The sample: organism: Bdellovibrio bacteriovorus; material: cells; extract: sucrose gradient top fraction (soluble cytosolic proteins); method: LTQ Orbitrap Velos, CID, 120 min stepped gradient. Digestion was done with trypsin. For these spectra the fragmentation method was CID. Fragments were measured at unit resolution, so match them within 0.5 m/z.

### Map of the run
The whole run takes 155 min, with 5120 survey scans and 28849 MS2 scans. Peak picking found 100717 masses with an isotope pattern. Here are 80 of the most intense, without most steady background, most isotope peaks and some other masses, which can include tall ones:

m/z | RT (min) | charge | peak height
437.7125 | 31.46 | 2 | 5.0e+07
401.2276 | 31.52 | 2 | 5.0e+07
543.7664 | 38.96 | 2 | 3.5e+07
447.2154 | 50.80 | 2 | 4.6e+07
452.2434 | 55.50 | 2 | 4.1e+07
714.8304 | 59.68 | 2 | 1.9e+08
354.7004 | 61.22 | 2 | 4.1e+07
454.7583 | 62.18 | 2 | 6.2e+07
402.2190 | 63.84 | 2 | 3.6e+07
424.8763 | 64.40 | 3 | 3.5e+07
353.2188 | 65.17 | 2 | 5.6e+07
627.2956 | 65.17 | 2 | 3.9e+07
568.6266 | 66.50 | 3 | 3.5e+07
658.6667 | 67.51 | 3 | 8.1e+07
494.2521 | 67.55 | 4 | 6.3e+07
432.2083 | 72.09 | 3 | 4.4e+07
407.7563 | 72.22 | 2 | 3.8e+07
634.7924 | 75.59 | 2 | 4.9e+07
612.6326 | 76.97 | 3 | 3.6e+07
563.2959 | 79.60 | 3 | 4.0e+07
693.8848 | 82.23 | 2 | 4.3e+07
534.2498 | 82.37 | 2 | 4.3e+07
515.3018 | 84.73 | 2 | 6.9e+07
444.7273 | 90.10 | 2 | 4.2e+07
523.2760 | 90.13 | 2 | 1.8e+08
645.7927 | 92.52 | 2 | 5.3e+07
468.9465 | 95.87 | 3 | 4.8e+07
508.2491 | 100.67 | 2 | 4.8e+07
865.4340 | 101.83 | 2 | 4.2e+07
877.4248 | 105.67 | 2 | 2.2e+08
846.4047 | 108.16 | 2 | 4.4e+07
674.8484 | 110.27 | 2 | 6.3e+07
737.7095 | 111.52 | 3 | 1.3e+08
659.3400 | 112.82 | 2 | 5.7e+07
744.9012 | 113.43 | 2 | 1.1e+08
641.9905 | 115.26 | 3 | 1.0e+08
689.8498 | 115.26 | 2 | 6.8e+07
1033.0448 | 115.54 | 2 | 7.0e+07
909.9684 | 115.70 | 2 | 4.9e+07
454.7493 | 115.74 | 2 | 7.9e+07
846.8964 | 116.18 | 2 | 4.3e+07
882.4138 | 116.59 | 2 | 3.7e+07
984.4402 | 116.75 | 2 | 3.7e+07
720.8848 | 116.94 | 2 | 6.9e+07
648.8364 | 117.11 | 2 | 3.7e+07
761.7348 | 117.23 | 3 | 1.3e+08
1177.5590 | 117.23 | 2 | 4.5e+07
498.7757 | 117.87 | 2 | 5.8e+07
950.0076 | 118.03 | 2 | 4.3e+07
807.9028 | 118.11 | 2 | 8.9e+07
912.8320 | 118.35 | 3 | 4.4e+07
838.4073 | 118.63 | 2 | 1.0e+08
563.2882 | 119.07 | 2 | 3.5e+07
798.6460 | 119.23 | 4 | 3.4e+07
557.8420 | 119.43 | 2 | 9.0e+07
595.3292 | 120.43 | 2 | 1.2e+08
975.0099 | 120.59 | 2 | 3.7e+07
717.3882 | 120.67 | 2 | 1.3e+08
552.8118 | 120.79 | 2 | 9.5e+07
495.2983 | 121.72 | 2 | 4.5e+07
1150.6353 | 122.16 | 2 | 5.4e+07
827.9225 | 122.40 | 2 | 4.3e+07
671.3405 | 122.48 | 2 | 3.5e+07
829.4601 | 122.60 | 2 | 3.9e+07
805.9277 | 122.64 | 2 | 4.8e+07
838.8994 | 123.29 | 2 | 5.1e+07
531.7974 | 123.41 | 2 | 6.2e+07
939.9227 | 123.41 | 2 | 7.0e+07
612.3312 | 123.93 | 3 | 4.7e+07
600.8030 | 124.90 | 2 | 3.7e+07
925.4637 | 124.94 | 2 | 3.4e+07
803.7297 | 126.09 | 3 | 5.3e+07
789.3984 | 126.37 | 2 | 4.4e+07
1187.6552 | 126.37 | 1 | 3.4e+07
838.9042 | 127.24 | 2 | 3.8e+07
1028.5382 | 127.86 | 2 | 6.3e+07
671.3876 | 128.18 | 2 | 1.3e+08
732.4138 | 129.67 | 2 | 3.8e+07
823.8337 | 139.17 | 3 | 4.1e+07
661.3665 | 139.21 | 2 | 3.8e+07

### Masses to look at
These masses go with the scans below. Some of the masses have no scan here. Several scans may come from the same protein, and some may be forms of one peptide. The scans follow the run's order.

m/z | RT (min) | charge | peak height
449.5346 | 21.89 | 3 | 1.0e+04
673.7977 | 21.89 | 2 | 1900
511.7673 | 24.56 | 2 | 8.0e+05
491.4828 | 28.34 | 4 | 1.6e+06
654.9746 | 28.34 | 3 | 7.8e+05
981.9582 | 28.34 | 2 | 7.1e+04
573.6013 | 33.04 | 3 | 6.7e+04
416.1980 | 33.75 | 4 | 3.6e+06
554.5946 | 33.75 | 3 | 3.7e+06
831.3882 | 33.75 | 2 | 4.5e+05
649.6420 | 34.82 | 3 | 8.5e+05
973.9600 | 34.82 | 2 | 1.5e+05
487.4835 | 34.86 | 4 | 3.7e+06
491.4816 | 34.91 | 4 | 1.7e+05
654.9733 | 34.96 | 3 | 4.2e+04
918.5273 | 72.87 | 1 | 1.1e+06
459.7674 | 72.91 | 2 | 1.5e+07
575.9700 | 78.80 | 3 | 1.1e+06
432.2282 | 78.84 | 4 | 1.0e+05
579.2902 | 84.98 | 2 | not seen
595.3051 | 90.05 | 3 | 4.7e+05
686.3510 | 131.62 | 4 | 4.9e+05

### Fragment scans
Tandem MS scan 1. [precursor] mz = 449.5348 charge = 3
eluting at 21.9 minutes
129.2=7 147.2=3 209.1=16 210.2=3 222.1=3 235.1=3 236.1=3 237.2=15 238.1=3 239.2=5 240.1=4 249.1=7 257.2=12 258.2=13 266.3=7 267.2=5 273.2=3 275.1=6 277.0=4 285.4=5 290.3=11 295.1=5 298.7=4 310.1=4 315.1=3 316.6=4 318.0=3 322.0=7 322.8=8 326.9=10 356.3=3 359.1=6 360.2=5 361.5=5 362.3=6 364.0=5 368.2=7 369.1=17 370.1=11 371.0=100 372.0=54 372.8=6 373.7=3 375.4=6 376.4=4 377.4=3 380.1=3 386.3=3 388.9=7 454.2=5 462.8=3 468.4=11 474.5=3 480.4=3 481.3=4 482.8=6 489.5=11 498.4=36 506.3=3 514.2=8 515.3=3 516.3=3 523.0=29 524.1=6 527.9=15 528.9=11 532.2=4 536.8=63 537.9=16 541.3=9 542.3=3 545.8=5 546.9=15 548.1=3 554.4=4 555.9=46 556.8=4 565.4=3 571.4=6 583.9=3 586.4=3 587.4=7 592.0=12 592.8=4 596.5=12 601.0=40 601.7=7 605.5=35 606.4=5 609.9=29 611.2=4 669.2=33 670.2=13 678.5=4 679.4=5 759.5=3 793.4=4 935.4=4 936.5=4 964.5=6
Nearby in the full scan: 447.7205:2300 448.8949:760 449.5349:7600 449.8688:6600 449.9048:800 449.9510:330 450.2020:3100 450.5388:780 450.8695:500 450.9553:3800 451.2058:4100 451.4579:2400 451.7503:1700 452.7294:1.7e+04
Ranked matches:
#1 HVDAMDHEHQK | confident, 99%
Fragment matches: 147.2: y1; 275.1: y2; 541.3: y4; 678.5: y5; 793.4: y6; 498.4: y8++; 555.9: y9++; 371.0: y9+++; 605.5: y10++; 237.2: b2; 554.4: b5; 669.2: b6; 935.4: b8; 468.4: b8++; 536.8: b9++; 601.0: b10++; 257.2: y2-H2O; 258.2: y2-NH3; 546.9: y9-H2O++; 527.9: b9-H2O++; 592.0: b10-H2O++; 209.1: a2; 542.3: y4 M+1; 670.2: b6 M+1

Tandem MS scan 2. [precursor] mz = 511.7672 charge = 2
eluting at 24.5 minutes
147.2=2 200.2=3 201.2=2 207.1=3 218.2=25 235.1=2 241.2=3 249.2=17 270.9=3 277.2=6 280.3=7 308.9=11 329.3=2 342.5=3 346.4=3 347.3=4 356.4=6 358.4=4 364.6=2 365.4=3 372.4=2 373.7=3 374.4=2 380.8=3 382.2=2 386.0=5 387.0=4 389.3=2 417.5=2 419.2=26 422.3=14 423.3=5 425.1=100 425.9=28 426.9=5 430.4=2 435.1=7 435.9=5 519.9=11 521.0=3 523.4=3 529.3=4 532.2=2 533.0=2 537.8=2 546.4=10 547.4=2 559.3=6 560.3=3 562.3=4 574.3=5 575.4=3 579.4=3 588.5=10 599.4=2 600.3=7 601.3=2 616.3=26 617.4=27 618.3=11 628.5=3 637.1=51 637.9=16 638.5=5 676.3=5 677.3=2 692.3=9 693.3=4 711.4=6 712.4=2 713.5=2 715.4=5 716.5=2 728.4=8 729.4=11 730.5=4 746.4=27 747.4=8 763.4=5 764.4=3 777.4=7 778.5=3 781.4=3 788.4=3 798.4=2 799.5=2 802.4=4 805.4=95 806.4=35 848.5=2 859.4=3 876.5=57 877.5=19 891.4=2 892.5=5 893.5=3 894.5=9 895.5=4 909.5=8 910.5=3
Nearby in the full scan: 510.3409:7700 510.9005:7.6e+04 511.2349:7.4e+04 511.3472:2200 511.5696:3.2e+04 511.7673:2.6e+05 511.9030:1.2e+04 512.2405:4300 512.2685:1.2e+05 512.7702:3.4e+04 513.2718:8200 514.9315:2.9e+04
Ranked matches:
#1 LYERNEAK | confident, 99%
Fragment matches: 147.2: y1; 218.2: y2; 617.4: y5; 746.4: y6; 909.5: y7; 277.2: b2; 562.3: b4; 676.3: b5; 805.4: b6; 876.5: b7; 599.4: y5-H2O; 600.3: y5-NH3; 728.4: y6-H2O; 729.4: y6-NH3; 891.4: y7-H2O; 892.5: y7-NH3; 788.4: b6-NH3; 859.4: b7-NH3; 249.2: a2; 601.3: y5-NH3 M+1; 618.3: y5 M+1; 677.3: b5 M+1; 730.5: y6-NH3 M+1; 747.4: y6 M+1; 806.4: b6 M+1; 877.5: b7 M+1; 893.5: y7-NH3 M+1; 910.5: y7 M+1

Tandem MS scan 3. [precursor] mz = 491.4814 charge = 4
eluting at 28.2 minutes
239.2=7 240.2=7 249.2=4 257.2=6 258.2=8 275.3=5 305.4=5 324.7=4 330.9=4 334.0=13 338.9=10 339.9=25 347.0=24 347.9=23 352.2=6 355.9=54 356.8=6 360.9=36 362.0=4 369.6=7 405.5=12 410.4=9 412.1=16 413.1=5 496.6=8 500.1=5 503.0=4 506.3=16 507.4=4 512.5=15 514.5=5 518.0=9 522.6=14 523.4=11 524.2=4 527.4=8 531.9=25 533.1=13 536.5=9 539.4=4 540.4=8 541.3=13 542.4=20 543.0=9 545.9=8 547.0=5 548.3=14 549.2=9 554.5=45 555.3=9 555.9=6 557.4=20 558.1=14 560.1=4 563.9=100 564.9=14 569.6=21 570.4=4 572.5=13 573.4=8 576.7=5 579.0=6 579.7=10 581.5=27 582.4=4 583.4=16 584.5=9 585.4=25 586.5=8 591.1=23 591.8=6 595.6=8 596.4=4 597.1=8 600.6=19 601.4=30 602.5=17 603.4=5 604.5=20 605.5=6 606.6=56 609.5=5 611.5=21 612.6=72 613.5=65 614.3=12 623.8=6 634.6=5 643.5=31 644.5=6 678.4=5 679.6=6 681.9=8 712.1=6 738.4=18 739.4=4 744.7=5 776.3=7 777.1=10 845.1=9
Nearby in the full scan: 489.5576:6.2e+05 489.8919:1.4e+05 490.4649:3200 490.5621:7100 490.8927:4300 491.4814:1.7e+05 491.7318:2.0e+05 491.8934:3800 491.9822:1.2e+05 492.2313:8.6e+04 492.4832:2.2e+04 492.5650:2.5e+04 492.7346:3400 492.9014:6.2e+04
Relative to scan 1, this peptide measures about 616.31 Da heavier. Shared peaks include that scan's y2, y4 and y5. Shifted by that mass, divided by the ion's charge: scan 1's b9++ to 845.1 (b14++ here).
Ranked matches:
#1 ERLTTHVDAM[Oxidation]DHEHQK | confident, 99%
Fragment matches: 275.3: y2; 412.1: y3; 541.3: y4; 678.4: y5; 506.3: y8++; 563.9: y9++; 681.9: y11++; 601.4: b5; 738.4: b6; 512.5: b9++; 643.5: b11++; 845.1: b14++; 606.6: b15+++; 583.4: b5-H2O; 413.1: y3 M+1; 739.4: b6 M+1

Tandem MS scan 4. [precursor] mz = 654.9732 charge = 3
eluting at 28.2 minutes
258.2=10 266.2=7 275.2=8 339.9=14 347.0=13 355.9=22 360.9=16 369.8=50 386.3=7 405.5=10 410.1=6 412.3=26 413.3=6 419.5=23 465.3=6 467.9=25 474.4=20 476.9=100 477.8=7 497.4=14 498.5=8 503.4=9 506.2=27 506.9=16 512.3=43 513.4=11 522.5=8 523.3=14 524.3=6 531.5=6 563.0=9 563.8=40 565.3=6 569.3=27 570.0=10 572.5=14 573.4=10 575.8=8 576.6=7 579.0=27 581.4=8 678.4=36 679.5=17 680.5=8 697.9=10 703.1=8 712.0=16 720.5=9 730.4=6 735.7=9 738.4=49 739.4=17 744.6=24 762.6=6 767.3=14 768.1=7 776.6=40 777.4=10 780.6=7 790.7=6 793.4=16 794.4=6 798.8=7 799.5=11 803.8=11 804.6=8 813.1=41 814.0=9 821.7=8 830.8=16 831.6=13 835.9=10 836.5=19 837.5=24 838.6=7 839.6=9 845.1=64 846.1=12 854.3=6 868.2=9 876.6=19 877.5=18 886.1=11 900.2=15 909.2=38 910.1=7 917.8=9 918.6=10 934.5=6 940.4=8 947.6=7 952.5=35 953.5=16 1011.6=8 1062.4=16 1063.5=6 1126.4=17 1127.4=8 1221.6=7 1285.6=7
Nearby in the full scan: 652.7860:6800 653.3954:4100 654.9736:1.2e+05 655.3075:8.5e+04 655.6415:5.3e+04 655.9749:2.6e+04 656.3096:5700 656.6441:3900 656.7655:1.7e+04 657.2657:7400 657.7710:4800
Same neutral mass as scan 3, in a different charge state and at about the same time. The peaks in common include that scan's b6, b9++, b14++, y2, y3, y5, y8++ and y9++.
Ranked matches:
#1 ERLTTHVDAM[Oxidation]DHEHQK | confident, 99%
Fragment matches: 275.2: y2; 412.3: y3; 678.4: y5; 339.9: y5++; 793.4: y6; 940.4: y7; 1011.6: y8; 506.2: y8++; 1126.4: y9; 563.8: y9++; 839.6: y14++; 738.4: b6; 369.8: b6++; 837.5: b7; 419.5: b7++; 952.5: b8; 476.9: b8++; 512.3: b9++; 1285.6: b11; 712.0: b12++; 776.6: b13++; 845.1: b14++; 909.2: b15++; 523.3: y4-H2O; 934.5: b8-H2O; 467.9: b8-H2O++; 503.4: b9-H2O++; 835.9: b14-H2O++; 258.2: a2; 413.3: y3 M+1; 679.5: y5 M+1; 739.4: b6 M+1; 794.4: y6 M+1; 838.6: b7 M+1; 953.5: b8 M+1; 1127.4: y9 M+1

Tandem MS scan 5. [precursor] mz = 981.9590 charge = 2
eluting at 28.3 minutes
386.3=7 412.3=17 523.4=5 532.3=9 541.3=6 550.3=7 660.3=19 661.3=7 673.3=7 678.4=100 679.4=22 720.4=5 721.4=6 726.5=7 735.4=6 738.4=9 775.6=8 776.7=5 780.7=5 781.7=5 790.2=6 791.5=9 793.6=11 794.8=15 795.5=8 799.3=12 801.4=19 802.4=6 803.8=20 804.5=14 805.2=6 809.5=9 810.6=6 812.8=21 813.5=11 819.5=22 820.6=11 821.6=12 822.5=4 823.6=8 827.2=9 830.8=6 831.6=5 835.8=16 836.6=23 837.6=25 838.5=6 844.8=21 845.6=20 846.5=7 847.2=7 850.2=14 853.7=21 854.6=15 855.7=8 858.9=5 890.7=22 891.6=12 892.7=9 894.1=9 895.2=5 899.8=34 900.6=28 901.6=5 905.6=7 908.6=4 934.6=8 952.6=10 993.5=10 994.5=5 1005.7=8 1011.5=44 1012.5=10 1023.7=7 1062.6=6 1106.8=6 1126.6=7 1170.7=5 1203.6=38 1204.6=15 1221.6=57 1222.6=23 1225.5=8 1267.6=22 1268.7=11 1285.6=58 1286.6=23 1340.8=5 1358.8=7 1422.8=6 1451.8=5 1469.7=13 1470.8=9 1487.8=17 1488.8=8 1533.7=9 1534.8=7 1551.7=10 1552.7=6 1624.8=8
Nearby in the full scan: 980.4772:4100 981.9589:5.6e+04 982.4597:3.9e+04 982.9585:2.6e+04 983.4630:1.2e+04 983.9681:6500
The same neutral mass as scan 4, at another charge and at about the same time. The peaks in common include scan 4's b6, b7, b8, b11, y3, y5, y8 and y9.
Ranked matches:
#1 ERLTTHVDAM[Oxidation]DHEHQK | confident, 99%
Fragment matches: 412.3: y3; 541.3: y4; 678.4: y5; 1011.5: y8; 1126.6: y9; 1225.5: y10; 738.4: b6; 837.6: b7; 952.6: b8; 1023.7: b9; 1170.7: b10; 1285.6: b11; 1422.8: b12; 1551.7: b13; 523.4: y4-H2O; 660.3: y5-H2O; 720.4: b6-H2O; 721.4: b6-NH3; 819.5: b7-H2O; 934.6: b8-H2O; 1005.7: b9-H2O; 1267.6: b11-H2O; 1533.7: b13-H2O; 809.5: a7; 679.4: y5 M+1; 820.6: b7-H2O M+1; 838.5: b7 M+1; 1012.5: y8 M+1; 1268.7: b11-H2O M+1; 1286.6: b11 M+1; 1552.7: b13 M+1

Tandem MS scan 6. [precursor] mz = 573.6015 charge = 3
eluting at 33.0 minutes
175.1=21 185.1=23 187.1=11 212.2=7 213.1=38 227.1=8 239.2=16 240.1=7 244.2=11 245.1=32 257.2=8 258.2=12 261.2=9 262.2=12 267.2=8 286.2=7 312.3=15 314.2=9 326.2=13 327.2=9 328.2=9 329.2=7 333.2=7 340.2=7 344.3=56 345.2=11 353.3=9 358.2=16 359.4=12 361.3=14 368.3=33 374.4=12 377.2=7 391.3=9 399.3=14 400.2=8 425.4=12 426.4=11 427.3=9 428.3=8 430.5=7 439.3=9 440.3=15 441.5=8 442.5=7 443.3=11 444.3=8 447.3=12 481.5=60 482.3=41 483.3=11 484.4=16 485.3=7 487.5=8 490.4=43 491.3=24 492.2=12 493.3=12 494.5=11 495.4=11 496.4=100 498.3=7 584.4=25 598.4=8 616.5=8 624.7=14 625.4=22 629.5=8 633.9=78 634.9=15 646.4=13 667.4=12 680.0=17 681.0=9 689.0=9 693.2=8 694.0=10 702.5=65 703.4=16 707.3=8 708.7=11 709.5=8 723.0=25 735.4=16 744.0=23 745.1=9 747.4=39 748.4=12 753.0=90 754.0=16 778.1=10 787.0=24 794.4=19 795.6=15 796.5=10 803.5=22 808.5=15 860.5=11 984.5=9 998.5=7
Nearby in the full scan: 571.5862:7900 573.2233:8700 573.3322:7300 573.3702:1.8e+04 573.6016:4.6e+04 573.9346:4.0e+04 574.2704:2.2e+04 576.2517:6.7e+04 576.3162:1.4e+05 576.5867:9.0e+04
Ranked matches:
#1 LTTHVDAMDHEH[Carbamidomethyl]QK | tentative, 55%
#2 LTTHVDAMDHE[Carbamidomethyl]HQK | doubtful, 10%
#3 LTTHVDAMDH[Carbamidomethyl]EHQK | doubtful, 10%
#4 other | doubtful, 25%
These differ only in where the modification sits.
Fragment matches, taking the likeliest candidate: 598.4: y4; 735.4: y5; 368.3: y5++; 584.4: y9++; 633.9: y10++; 702.5: y11++; 753.0: y12++; 803.5: y13++; 667.4: b6; 984.5: b9; 723.0: b12++; 787.0: b13++; 257.2: y2-H2O; 187.1: a2

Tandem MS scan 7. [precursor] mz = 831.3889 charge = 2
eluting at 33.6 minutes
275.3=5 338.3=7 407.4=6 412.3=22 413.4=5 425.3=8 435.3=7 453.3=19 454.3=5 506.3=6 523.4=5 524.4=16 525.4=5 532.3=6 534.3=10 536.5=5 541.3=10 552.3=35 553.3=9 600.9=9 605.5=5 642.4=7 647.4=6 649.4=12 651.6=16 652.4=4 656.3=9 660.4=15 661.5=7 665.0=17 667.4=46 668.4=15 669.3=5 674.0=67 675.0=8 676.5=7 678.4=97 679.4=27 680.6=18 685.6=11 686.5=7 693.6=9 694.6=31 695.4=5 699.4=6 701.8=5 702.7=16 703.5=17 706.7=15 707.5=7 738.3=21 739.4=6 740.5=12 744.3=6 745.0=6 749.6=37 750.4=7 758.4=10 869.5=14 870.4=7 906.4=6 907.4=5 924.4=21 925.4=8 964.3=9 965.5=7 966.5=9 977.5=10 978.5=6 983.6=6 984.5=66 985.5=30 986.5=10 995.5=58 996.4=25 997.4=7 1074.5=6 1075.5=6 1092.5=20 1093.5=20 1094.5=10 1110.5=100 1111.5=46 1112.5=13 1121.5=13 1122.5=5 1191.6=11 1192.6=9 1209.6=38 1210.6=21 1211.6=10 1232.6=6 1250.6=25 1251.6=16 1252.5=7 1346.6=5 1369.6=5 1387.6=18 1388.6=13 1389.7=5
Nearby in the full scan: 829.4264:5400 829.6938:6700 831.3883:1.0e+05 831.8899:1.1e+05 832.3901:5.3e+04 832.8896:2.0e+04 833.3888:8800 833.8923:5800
Against scan 1, the neutral mass is about 315.18 Da heavier. The peaks in common include that scan's y2, y4, y5 and y10++. Shifted by that mass, divided by the ion's charge: that scan's b2 to 552.3 (b5 here), b5 to 869.5 (b8 here), b6 to 984.5 (b9 here), b8 to 1250.6 (b11 here), b9++ to 694.6 (b12++ here).
Ranked matches:
#1 LTTHVDAMDHEHQK | confident, 99%
Fragment matches: 275.3: y2; 412.3: y3; 541.3: y4; 678.4: y5; 924.4: y7; 995.5: y8; 1110.5: y9; 1209.6: y10; 605.5: y10++; 1346.6: y11; 674.0: y11++; 453.3: b4; 552.3: b5; 667.4: b6; 738.3: b7; 869.5: b8; 984.5: b9; 1121.5: b10; 1250.6: b11; 1387.6: b12; 694.6: b12++; 758.4: b13++; 523.4: y4-H2O; 660.4: y5-H2O; 906.4: y7-H2O; 977.5: y8-H2O; 1092.5: y9-H2O; 1093.5: y9-NH3; 1191.6: y10-H2O; 435.3: b4-H2O; 534.3: b5-H2O; 649.4: b6-H2O; 966.5: b9-H2O; 1232.6: b11-H2O; 1369.6: b12-H2O; 425.3: a4; 524.4: a5; 413.4: y3 M+1; 454.3: b4 M+1; 553.3: b5 M+1; 661.5: y5-H2O M+1; 668.4: b6 M+1; 679.4: y5 M+1; 739.4: b7 M+1; 870.4: b8 M+1; 925.4: y7 M+1; 985.5: b9 M+1; 996.4: y8 M+1; 1094.5: y9-NH3 M+1; 1111.5: y9 M+1; 1122.5: b10 M+1; 1210.6: y10 M+1; 1251.6: b11 M+1; 1388.6: b12 M+1

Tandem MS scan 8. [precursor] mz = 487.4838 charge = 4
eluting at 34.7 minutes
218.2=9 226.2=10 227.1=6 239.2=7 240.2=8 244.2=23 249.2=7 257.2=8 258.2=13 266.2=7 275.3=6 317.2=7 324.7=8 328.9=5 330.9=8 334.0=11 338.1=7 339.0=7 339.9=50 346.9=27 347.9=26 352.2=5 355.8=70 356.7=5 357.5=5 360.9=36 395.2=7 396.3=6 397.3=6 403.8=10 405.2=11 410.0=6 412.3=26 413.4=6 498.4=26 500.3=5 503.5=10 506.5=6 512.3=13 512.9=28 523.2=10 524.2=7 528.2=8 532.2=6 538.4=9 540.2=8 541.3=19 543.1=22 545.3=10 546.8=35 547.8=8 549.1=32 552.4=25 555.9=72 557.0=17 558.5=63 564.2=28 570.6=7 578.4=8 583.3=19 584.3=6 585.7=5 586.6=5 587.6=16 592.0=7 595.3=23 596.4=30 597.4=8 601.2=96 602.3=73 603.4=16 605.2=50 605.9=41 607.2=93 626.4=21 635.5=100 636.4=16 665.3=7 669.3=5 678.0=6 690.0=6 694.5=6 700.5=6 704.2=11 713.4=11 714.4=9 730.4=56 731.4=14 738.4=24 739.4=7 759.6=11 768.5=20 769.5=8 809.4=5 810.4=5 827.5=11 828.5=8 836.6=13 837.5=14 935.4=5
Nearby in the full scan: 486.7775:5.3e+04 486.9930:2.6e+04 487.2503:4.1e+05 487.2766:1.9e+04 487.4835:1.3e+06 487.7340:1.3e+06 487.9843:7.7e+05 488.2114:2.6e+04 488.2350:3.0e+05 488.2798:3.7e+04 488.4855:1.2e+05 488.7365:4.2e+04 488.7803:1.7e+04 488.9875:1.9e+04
Against scan 3, the neutral mass is about 15.99 Da lighter. The peaks in common include that scan's b6, b9++, y2, y3 and y4. Shifted by that mass, divided by the ion's charge: that scan's b11++ to 635.5, y8++ to 498.4, y9++ to 555.9.
Ranked matches:
#1 ERLTTHVDAMDHEHQK | confident, 99%
Fragment matches: 275.3: y2; 412.3: y3; 541.3: y4; 339.9: y5++; 498.4: y8++; 555.9: y9++; 605.2: y10++; 500.3: b4; 738.4: b6; 837.5: b7; 512.3: b9++; 635.5: b11++; 704.2: b12++; 768.5: b13++; 558.5: b14+++; 523.2: y4-H2O; 583.3: b5-H2O; 626.4: b11-H2O++; 601.2: b5 or b15+++; 413.4: y3 M+1; 739.4: b6 M+1

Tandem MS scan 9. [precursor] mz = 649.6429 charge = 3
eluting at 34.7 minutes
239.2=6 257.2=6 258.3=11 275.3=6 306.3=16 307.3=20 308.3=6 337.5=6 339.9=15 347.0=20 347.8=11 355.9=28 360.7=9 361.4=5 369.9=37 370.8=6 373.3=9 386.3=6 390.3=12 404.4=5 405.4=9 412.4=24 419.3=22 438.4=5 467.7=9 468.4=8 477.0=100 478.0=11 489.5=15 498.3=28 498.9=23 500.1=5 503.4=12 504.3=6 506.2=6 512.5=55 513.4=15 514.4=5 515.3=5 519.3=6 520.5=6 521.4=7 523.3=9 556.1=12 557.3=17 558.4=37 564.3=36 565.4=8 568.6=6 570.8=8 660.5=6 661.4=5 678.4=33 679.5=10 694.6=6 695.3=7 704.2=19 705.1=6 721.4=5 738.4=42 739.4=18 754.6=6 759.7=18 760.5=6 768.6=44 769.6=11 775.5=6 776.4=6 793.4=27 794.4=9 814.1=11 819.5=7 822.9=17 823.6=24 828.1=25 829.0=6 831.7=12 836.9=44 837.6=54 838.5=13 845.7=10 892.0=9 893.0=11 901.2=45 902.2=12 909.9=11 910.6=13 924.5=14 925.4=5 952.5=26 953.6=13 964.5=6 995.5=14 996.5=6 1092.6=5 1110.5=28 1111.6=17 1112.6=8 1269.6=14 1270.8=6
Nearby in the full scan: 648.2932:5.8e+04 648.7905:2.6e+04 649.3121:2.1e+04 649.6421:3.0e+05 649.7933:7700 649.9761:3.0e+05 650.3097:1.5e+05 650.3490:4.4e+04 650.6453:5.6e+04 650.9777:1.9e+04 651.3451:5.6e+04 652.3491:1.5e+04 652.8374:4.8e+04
Same neutral mass as scan 8, in a different charge state and at about the same time. Shared peaks include that scan's b12++, b13++, b14+++, y2, y3, y5++, y8++ and y9++.
Ranked matches:
#1 ERLTTHVDAMDHEHQK | confident, 99%
Fragment matches: 275.3: y2; 412.4: y3; 678.4: y5; 339.9: y5++; 793.4: y6; 924.5: y7; 995.5: y8; 498.3: y8++; 1110.5: y9; 556.1: y9++; 831.7: y14++; 738.4: b6; 369.9: b6++; 419.3: b7++; 952.5: b8; 477.0: b8++; 512.5: b9++; 1269.6: b11; 704.2: b12++; 768.6: b13++; 836.9: b14++; 558.4: b14+++; 901.2: b15++; 257.2: y2-H2O; 523.3: y4-H2O; 660.5: y5-H2O; 721.4: b6-NH3; 819.5: b7-H2O; 467.7: b8-H2O++; 503.4: b9-H2O++; 828.1: b14-H2O++; 892.0: b15-H2O++; 679.5: y5 M+1; 739.4: b6 M+1; 794.4: y6 M+1; 925.4: y7 M+1; 953.6: b8 M+1; 996.5: y8 M+1; 1111.6: y9 M+1; 1270.8: b11 M+1

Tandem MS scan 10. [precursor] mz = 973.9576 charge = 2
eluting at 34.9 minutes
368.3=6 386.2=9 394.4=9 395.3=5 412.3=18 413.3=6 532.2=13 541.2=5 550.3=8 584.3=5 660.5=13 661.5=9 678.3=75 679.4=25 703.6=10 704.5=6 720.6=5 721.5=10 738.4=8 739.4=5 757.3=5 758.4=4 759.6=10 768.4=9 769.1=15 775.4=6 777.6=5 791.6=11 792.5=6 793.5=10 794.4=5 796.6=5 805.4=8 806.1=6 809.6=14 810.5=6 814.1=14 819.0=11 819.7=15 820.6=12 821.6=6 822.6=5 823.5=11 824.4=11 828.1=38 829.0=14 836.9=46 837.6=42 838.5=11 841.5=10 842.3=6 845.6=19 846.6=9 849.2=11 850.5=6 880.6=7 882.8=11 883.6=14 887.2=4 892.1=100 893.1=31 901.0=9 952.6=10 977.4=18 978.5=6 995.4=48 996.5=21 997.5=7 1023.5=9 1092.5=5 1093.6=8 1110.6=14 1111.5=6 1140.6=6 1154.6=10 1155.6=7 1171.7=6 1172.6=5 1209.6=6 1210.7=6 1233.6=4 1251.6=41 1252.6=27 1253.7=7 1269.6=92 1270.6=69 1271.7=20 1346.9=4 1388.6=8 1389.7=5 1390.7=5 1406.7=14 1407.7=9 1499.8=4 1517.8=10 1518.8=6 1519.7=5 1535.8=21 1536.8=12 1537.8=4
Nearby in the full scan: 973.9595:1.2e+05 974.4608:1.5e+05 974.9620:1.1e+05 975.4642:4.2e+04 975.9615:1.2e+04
The same neutral mass as scan 8, in a different charge state and at about the same time. Shared peaks include scan 8's b6, b7, y3 and y4.
Ranked matches:
#1 ERLTTHVDAMDHEHQK | confident, 99%
Fragment matches: 412.3: y3; 541.2: y4; 678.3: y5; 793.5: y6; 995.4: y8; 1110.6: y9; 1209.6: y10; 738.4: b6; 837.6: b7; 952.6: b8; 1023.5: b9; 1154.6: b10; 1269.6: b11; 1406.7: b12; 1535.8: b13; 836.9: b14++; 394.4: y3-H2O; 977.4: y8-H2O; 1092.5: y9-H2O; 1093.6: y9-NH3; 584.3: b5-NH3; 720.6: b6-H2O; 721.5: b6-NH3; 819.7: b7-H2O; 1251.6: b11-H2O; 1388.6: b12-H2O; 1517.8: b13-H2O; 809.6: a7; 413.3: y3 M+1; 679.4: y5 M+1; 739.4: b6 M+1; 794.4: y6 M+1; 838.5: b7 M+1; 996.5: y8 M+1; 1111.5: y9 M+1; 1155.6: b10 M+1; 1270.6: b11 M+1; 1407.7: b12 M+1; 1536.8: b13 M+1

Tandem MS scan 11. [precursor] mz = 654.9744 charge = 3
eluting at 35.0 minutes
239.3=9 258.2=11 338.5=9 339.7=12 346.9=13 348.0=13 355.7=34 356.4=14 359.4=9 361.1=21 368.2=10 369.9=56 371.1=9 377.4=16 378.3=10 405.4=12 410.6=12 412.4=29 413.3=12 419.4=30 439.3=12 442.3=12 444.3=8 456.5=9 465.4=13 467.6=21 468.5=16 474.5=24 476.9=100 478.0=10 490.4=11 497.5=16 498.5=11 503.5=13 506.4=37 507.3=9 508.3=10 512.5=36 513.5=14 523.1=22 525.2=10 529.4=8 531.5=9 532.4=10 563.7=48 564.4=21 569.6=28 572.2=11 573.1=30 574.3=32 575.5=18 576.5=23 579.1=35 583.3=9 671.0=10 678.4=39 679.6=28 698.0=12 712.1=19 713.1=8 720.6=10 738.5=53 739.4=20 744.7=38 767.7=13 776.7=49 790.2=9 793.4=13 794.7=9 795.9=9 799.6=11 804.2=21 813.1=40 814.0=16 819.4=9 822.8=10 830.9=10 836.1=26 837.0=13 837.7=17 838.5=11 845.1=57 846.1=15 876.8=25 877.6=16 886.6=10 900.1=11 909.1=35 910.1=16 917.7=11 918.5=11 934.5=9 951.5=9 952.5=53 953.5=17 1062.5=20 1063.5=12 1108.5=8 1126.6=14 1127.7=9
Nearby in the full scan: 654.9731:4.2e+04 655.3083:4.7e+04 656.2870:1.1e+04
The same neutral mass as scan 5, at another charge, but 7 min later. Shared peaks include that scan's b6, b7, b8, y3, y5 and y9.
Ranked matches:
#1 ERLTTHVDAM[Oxidation]DHEHQK | confident, 99%
Fragment matches: 412.4: y3; 678.4: y5; 793.4: y6; 506.4: y8++; 1126.6: y9; 917.7: y15++; 738.5: b6; 369.9: b6++; 837.7: b7; 419.4: b7++; 952.5: b8; 476.9: b8++; 512.5: b9++; 712.1: b12++; 776.7: b13++; 845.1: b14++; 909.1: b15++; 258.2: a2 or y2-NH3; 563.7: y9++ or b14+++; 739.4: b6 M+1; 838.5: b7 M+1; 953.5: b8 M+1; 1127.7: y9 M+1

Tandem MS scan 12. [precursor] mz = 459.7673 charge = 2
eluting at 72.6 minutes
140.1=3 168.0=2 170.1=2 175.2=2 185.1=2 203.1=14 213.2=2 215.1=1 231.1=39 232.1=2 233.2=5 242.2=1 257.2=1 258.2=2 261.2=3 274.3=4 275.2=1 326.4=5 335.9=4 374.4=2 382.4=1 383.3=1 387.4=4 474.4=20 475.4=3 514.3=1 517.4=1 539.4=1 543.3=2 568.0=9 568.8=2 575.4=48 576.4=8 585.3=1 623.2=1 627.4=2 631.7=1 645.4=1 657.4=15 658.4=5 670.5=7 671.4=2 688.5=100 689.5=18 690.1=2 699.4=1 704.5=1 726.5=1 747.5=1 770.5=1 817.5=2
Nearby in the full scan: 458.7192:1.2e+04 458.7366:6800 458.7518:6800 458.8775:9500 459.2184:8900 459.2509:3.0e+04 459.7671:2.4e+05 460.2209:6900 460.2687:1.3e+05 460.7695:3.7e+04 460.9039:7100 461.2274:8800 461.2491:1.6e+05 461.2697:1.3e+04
Ranked matches:
#1 TELTSIVR | confident, 99%
Fragment matches: 274.3: y2; 387.4: y3; 474.4: y4; 575.4: y5; 688.5: y6; 231.1: b2; 670.5: y6-H2O; 335.9: y6-H2O++; 203.1: a2; 475.4: y4 M+1; 576.4: y5 M+1; 689.5: y6 M+1

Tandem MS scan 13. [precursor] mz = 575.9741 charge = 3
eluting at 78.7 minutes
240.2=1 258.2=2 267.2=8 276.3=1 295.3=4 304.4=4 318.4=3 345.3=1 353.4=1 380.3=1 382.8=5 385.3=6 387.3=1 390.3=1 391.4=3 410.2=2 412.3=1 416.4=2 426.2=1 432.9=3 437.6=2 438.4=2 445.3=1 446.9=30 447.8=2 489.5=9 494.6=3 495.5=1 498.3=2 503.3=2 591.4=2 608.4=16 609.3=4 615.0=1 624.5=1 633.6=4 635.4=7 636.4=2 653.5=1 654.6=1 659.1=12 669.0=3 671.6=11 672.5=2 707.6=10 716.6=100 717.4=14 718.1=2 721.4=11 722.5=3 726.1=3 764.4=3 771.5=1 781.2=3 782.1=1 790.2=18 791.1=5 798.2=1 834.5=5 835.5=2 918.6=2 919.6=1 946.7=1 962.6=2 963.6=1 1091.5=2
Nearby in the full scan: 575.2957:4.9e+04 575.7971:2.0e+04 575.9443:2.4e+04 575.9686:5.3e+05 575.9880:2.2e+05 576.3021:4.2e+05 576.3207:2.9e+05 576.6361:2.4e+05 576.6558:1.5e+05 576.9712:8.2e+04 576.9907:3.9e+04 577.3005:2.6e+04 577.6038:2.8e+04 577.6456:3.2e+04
Ranked matches:
#1 FFDTLAYSQAAVHKK | confident, 98%
Fragment matches: 391.4: y7++; 659.1: y12++; 716.6: y13++; 790.2: y14++; 295.3: b2; 410.2: b3; 635.4: y6-H2O; 764.4: y7-NH3; 707.6: y13-H2O++; 267.2: a2; 608.4: y11++ or b11++

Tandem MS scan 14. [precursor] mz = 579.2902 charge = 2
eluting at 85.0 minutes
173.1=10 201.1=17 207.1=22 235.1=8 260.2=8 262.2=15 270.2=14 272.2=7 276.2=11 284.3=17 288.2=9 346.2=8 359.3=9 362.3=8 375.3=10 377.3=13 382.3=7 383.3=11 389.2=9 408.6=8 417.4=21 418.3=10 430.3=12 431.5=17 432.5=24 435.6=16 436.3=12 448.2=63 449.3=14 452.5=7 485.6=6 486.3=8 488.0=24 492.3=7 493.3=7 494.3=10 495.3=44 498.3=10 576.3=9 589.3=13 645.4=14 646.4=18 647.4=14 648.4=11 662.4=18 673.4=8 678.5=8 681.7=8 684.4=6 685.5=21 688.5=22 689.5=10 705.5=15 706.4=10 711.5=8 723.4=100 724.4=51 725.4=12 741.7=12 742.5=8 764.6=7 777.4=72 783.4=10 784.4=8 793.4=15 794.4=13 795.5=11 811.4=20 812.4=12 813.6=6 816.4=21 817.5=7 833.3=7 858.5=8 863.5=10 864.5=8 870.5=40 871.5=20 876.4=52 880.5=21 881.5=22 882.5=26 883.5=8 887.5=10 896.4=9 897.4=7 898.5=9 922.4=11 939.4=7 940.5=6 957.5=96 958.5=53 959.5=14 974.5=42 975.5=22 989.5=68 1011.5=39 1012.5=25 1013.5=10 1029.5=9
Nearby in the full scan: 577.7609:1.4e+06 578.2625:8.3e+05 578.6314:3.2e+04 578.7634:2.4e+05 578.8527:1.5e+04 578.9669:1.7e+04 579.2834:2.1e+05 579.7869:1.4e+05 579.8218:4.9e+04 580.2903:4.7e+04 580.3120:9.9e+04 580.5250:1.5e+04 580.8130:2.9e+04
Ranked matches:
#1 AESFFKWDK | fairly confident, 90%
Fragment matches: 262.2: y2; 448.2: y3; 576.3: y4; 723.4: y5; 362.3: y5++; 870.5: y6; 957.5: y7; 201.1: b2; 288.2: b3; 896.4: b7; 1011.5: b8; 939.4: y7-H2O; 270.2: b3-H2O; 173.1: a2; 449.3: y3 M+1; 724.4: y5 M+1; 871.5: y6 M+1; 958.5: y7 M+1; 1012.5: b8 M+1

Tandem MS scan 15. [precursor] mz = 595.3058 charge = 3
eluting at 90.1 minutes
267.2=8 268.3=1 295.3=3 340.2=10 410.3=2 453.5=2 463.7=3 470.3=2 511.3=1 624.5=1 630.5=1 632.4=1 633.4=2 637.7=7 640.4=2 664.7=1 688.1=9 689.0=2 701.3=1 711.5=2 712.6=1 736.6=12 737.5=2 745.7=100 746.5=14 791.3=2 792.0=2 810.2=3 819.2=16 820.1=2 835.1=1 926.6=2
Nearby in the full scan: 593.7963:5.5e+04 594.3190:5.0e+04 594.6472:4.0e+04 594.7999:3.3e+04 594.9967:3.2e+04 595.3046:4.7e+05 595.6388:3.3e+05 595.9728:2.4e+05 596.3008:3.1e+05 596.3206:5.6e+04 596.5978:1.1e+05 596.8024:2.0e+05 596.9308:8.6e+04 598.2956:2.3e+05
Relative to scan 13, the neutral mass is about 58.00 Da heavier. Shared peaks include scan 13's b2 and b3. Moved by the same mass, divided by the ion's charge: scan 13's y12++ to 688.1, y13++ to 745.7, y14++ to 819.2.
Ranked matches:
#1 FFDTLAYSQAAVHK[Carboxymethyl]K | leaning, 65%
#2 FFDTLAYSQAAVHKK[Carboxymethyl] | doubtful, 5%
#3 other | doubtful, 30%
These differ only in where the modification sits.
Fragment matches, taking the likeliest candidate: 640.4: y5; 926.6: y8; 463.7: y8++; 637.7: y11++; 688.1: y12++; 745.7: y13++; 819.2: y14++; 295.3: b2; 410.3: b3; 736.6: y13-H2O++; 810.2: y14-H2O++; 267.2: a2

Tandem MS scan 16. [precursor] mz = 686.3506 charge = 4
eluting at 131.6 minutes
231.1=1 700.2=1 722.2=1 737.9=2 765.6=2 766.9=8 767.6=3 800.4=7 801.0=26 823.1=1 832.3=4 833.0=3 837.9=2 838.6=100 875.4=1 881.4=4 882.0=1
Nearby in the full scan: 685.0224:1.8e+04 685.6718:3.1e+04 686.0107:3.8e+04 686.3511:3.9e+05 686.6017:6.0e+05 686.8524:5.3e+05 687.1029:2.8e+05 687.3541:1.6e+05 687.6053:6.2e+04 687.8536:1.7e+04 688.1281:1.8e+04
Ranked matches:
#1 TELTSIVRELASWTVTHFEHEEK | fairly confident, 90%
Fragment matches: 765.6: y12++; 801.0: y13++; 766.9: y19+++; 838.6: y21+++; 881.4: y22+++; 231.1: b2

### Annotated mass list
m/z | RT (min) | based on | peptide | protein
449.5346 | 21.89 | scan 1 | HVDAMDHEHQK | Hemerythrin-like domain-containing protein (Q6MHK9)
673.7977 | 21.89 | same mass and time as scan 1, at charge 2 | HVDAMDHEHQK | Hemerythrin-like domain-containing protein (Q6MHK9)
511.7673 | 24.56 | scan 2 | LYERNEAK | Hemerythrin-like domain-containing protein (Q6MHK9)
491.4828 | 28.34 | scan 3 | ERLTTHVDAM[Oxidation]DHEHQK | Hemerythrin-like domain-containing protein (Q6MHK9)
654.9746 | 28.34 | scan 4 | ERLTTHVDAM[Oxidation]DHEHQK | Hemerythrin-like domain-containing protein (Q6MHK9)
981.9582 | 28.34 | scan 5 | ERLTTHVDAM[Oxidation]DHEHQK | Hemerythrin-like domain-containing protein (Q6MHK9)
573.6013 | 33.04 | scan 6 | LTTHVDAMDHEH[Carbamidomethyl]QK (uncertain) | Hemerythrin-like domain-containing protein (Q6MHK9), if the peptide is right
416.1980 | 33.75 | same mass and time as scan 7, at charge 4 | LTTHVDAMDHEHQK | Hemerythrin-like domain-containing protein (Q6MHK9)
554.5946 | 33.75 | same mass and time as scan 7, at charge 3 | LTTHVDAMDHEHQK | Hemerythrin-like domain-containing protein (Q6MHK9)
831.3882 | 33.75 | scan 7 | LTTHVDAMDHEHQK | Hemerythrin-like domain-containing protein (Q6MHK9)
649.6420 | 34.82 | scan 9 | ERLTTHVDAMDHEHQK | Hemerythrin-like domain-containing protein (Q6MHK9)
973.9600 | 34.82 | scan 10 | ERLTTHVDAMDHEHQK | Hemerythrin-like domain-containing protein (Q6MHK9)
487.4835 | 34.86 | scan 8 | ERLTTHVDAMDHEHQK | Hemerythrin-like domain-containing protein (Q6MHK9)
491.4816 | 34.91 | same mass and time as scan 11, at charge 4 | ERLTTHVDAM[Oxidation]DHEHQK | Hemerythrin-like domain-containing protein (Q6MHK9)
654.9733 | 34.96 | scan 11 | ERLTTHVDAM[Oxidation]DHEHQK | Hemerythrin-like domain-containing protein (Q6MHK9)
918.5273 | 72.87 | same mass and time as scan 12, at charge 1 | TELTSIVR | Hemerythrin-like domain-containing protein (Q6MHK9)
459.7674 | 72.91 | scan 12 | TELTSIVR | Hemerythrin-like domain-containing protein (Q6MHK9)
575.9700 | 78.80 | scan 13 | FFDTLAYSQAAVHKK | Hemerythrin-like domain-containing protein (Q6MHK9)
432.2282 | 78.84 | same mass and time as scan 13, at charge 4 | FFDTLAYSQAAVHKK | Hemerythrin-like domain-containing protein (Q6MHK9)
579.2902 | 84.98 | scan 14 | AESFFKWDK | Hemerythrin-like domain-containing protein (Q6MHK9)
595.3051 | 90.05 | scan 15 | FFDTLAYSQAAVHK[Carboxymethyl]K (uncertain) | Hemerythrin-like domain-containing protein (Q6MHK9), if the peptide is right
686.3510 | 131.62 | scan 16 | TELTSIVRELASWTVTHFEHEEK | Hemerythrin-like domain-containing protein (Q6MHK9)

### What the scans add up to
- Scans 1, 2, 3, 4, 5, 7, 8, 9, 10, 11, 12, 13, 14 and 16: 8 peptides of Hemerythrin-like domain-containing protein (Bd3532, Q6MHK9). These scans cover residues 2-26, 34-41 and 45-82 of its 136 residues. Scans 6 and 15 may belong here too.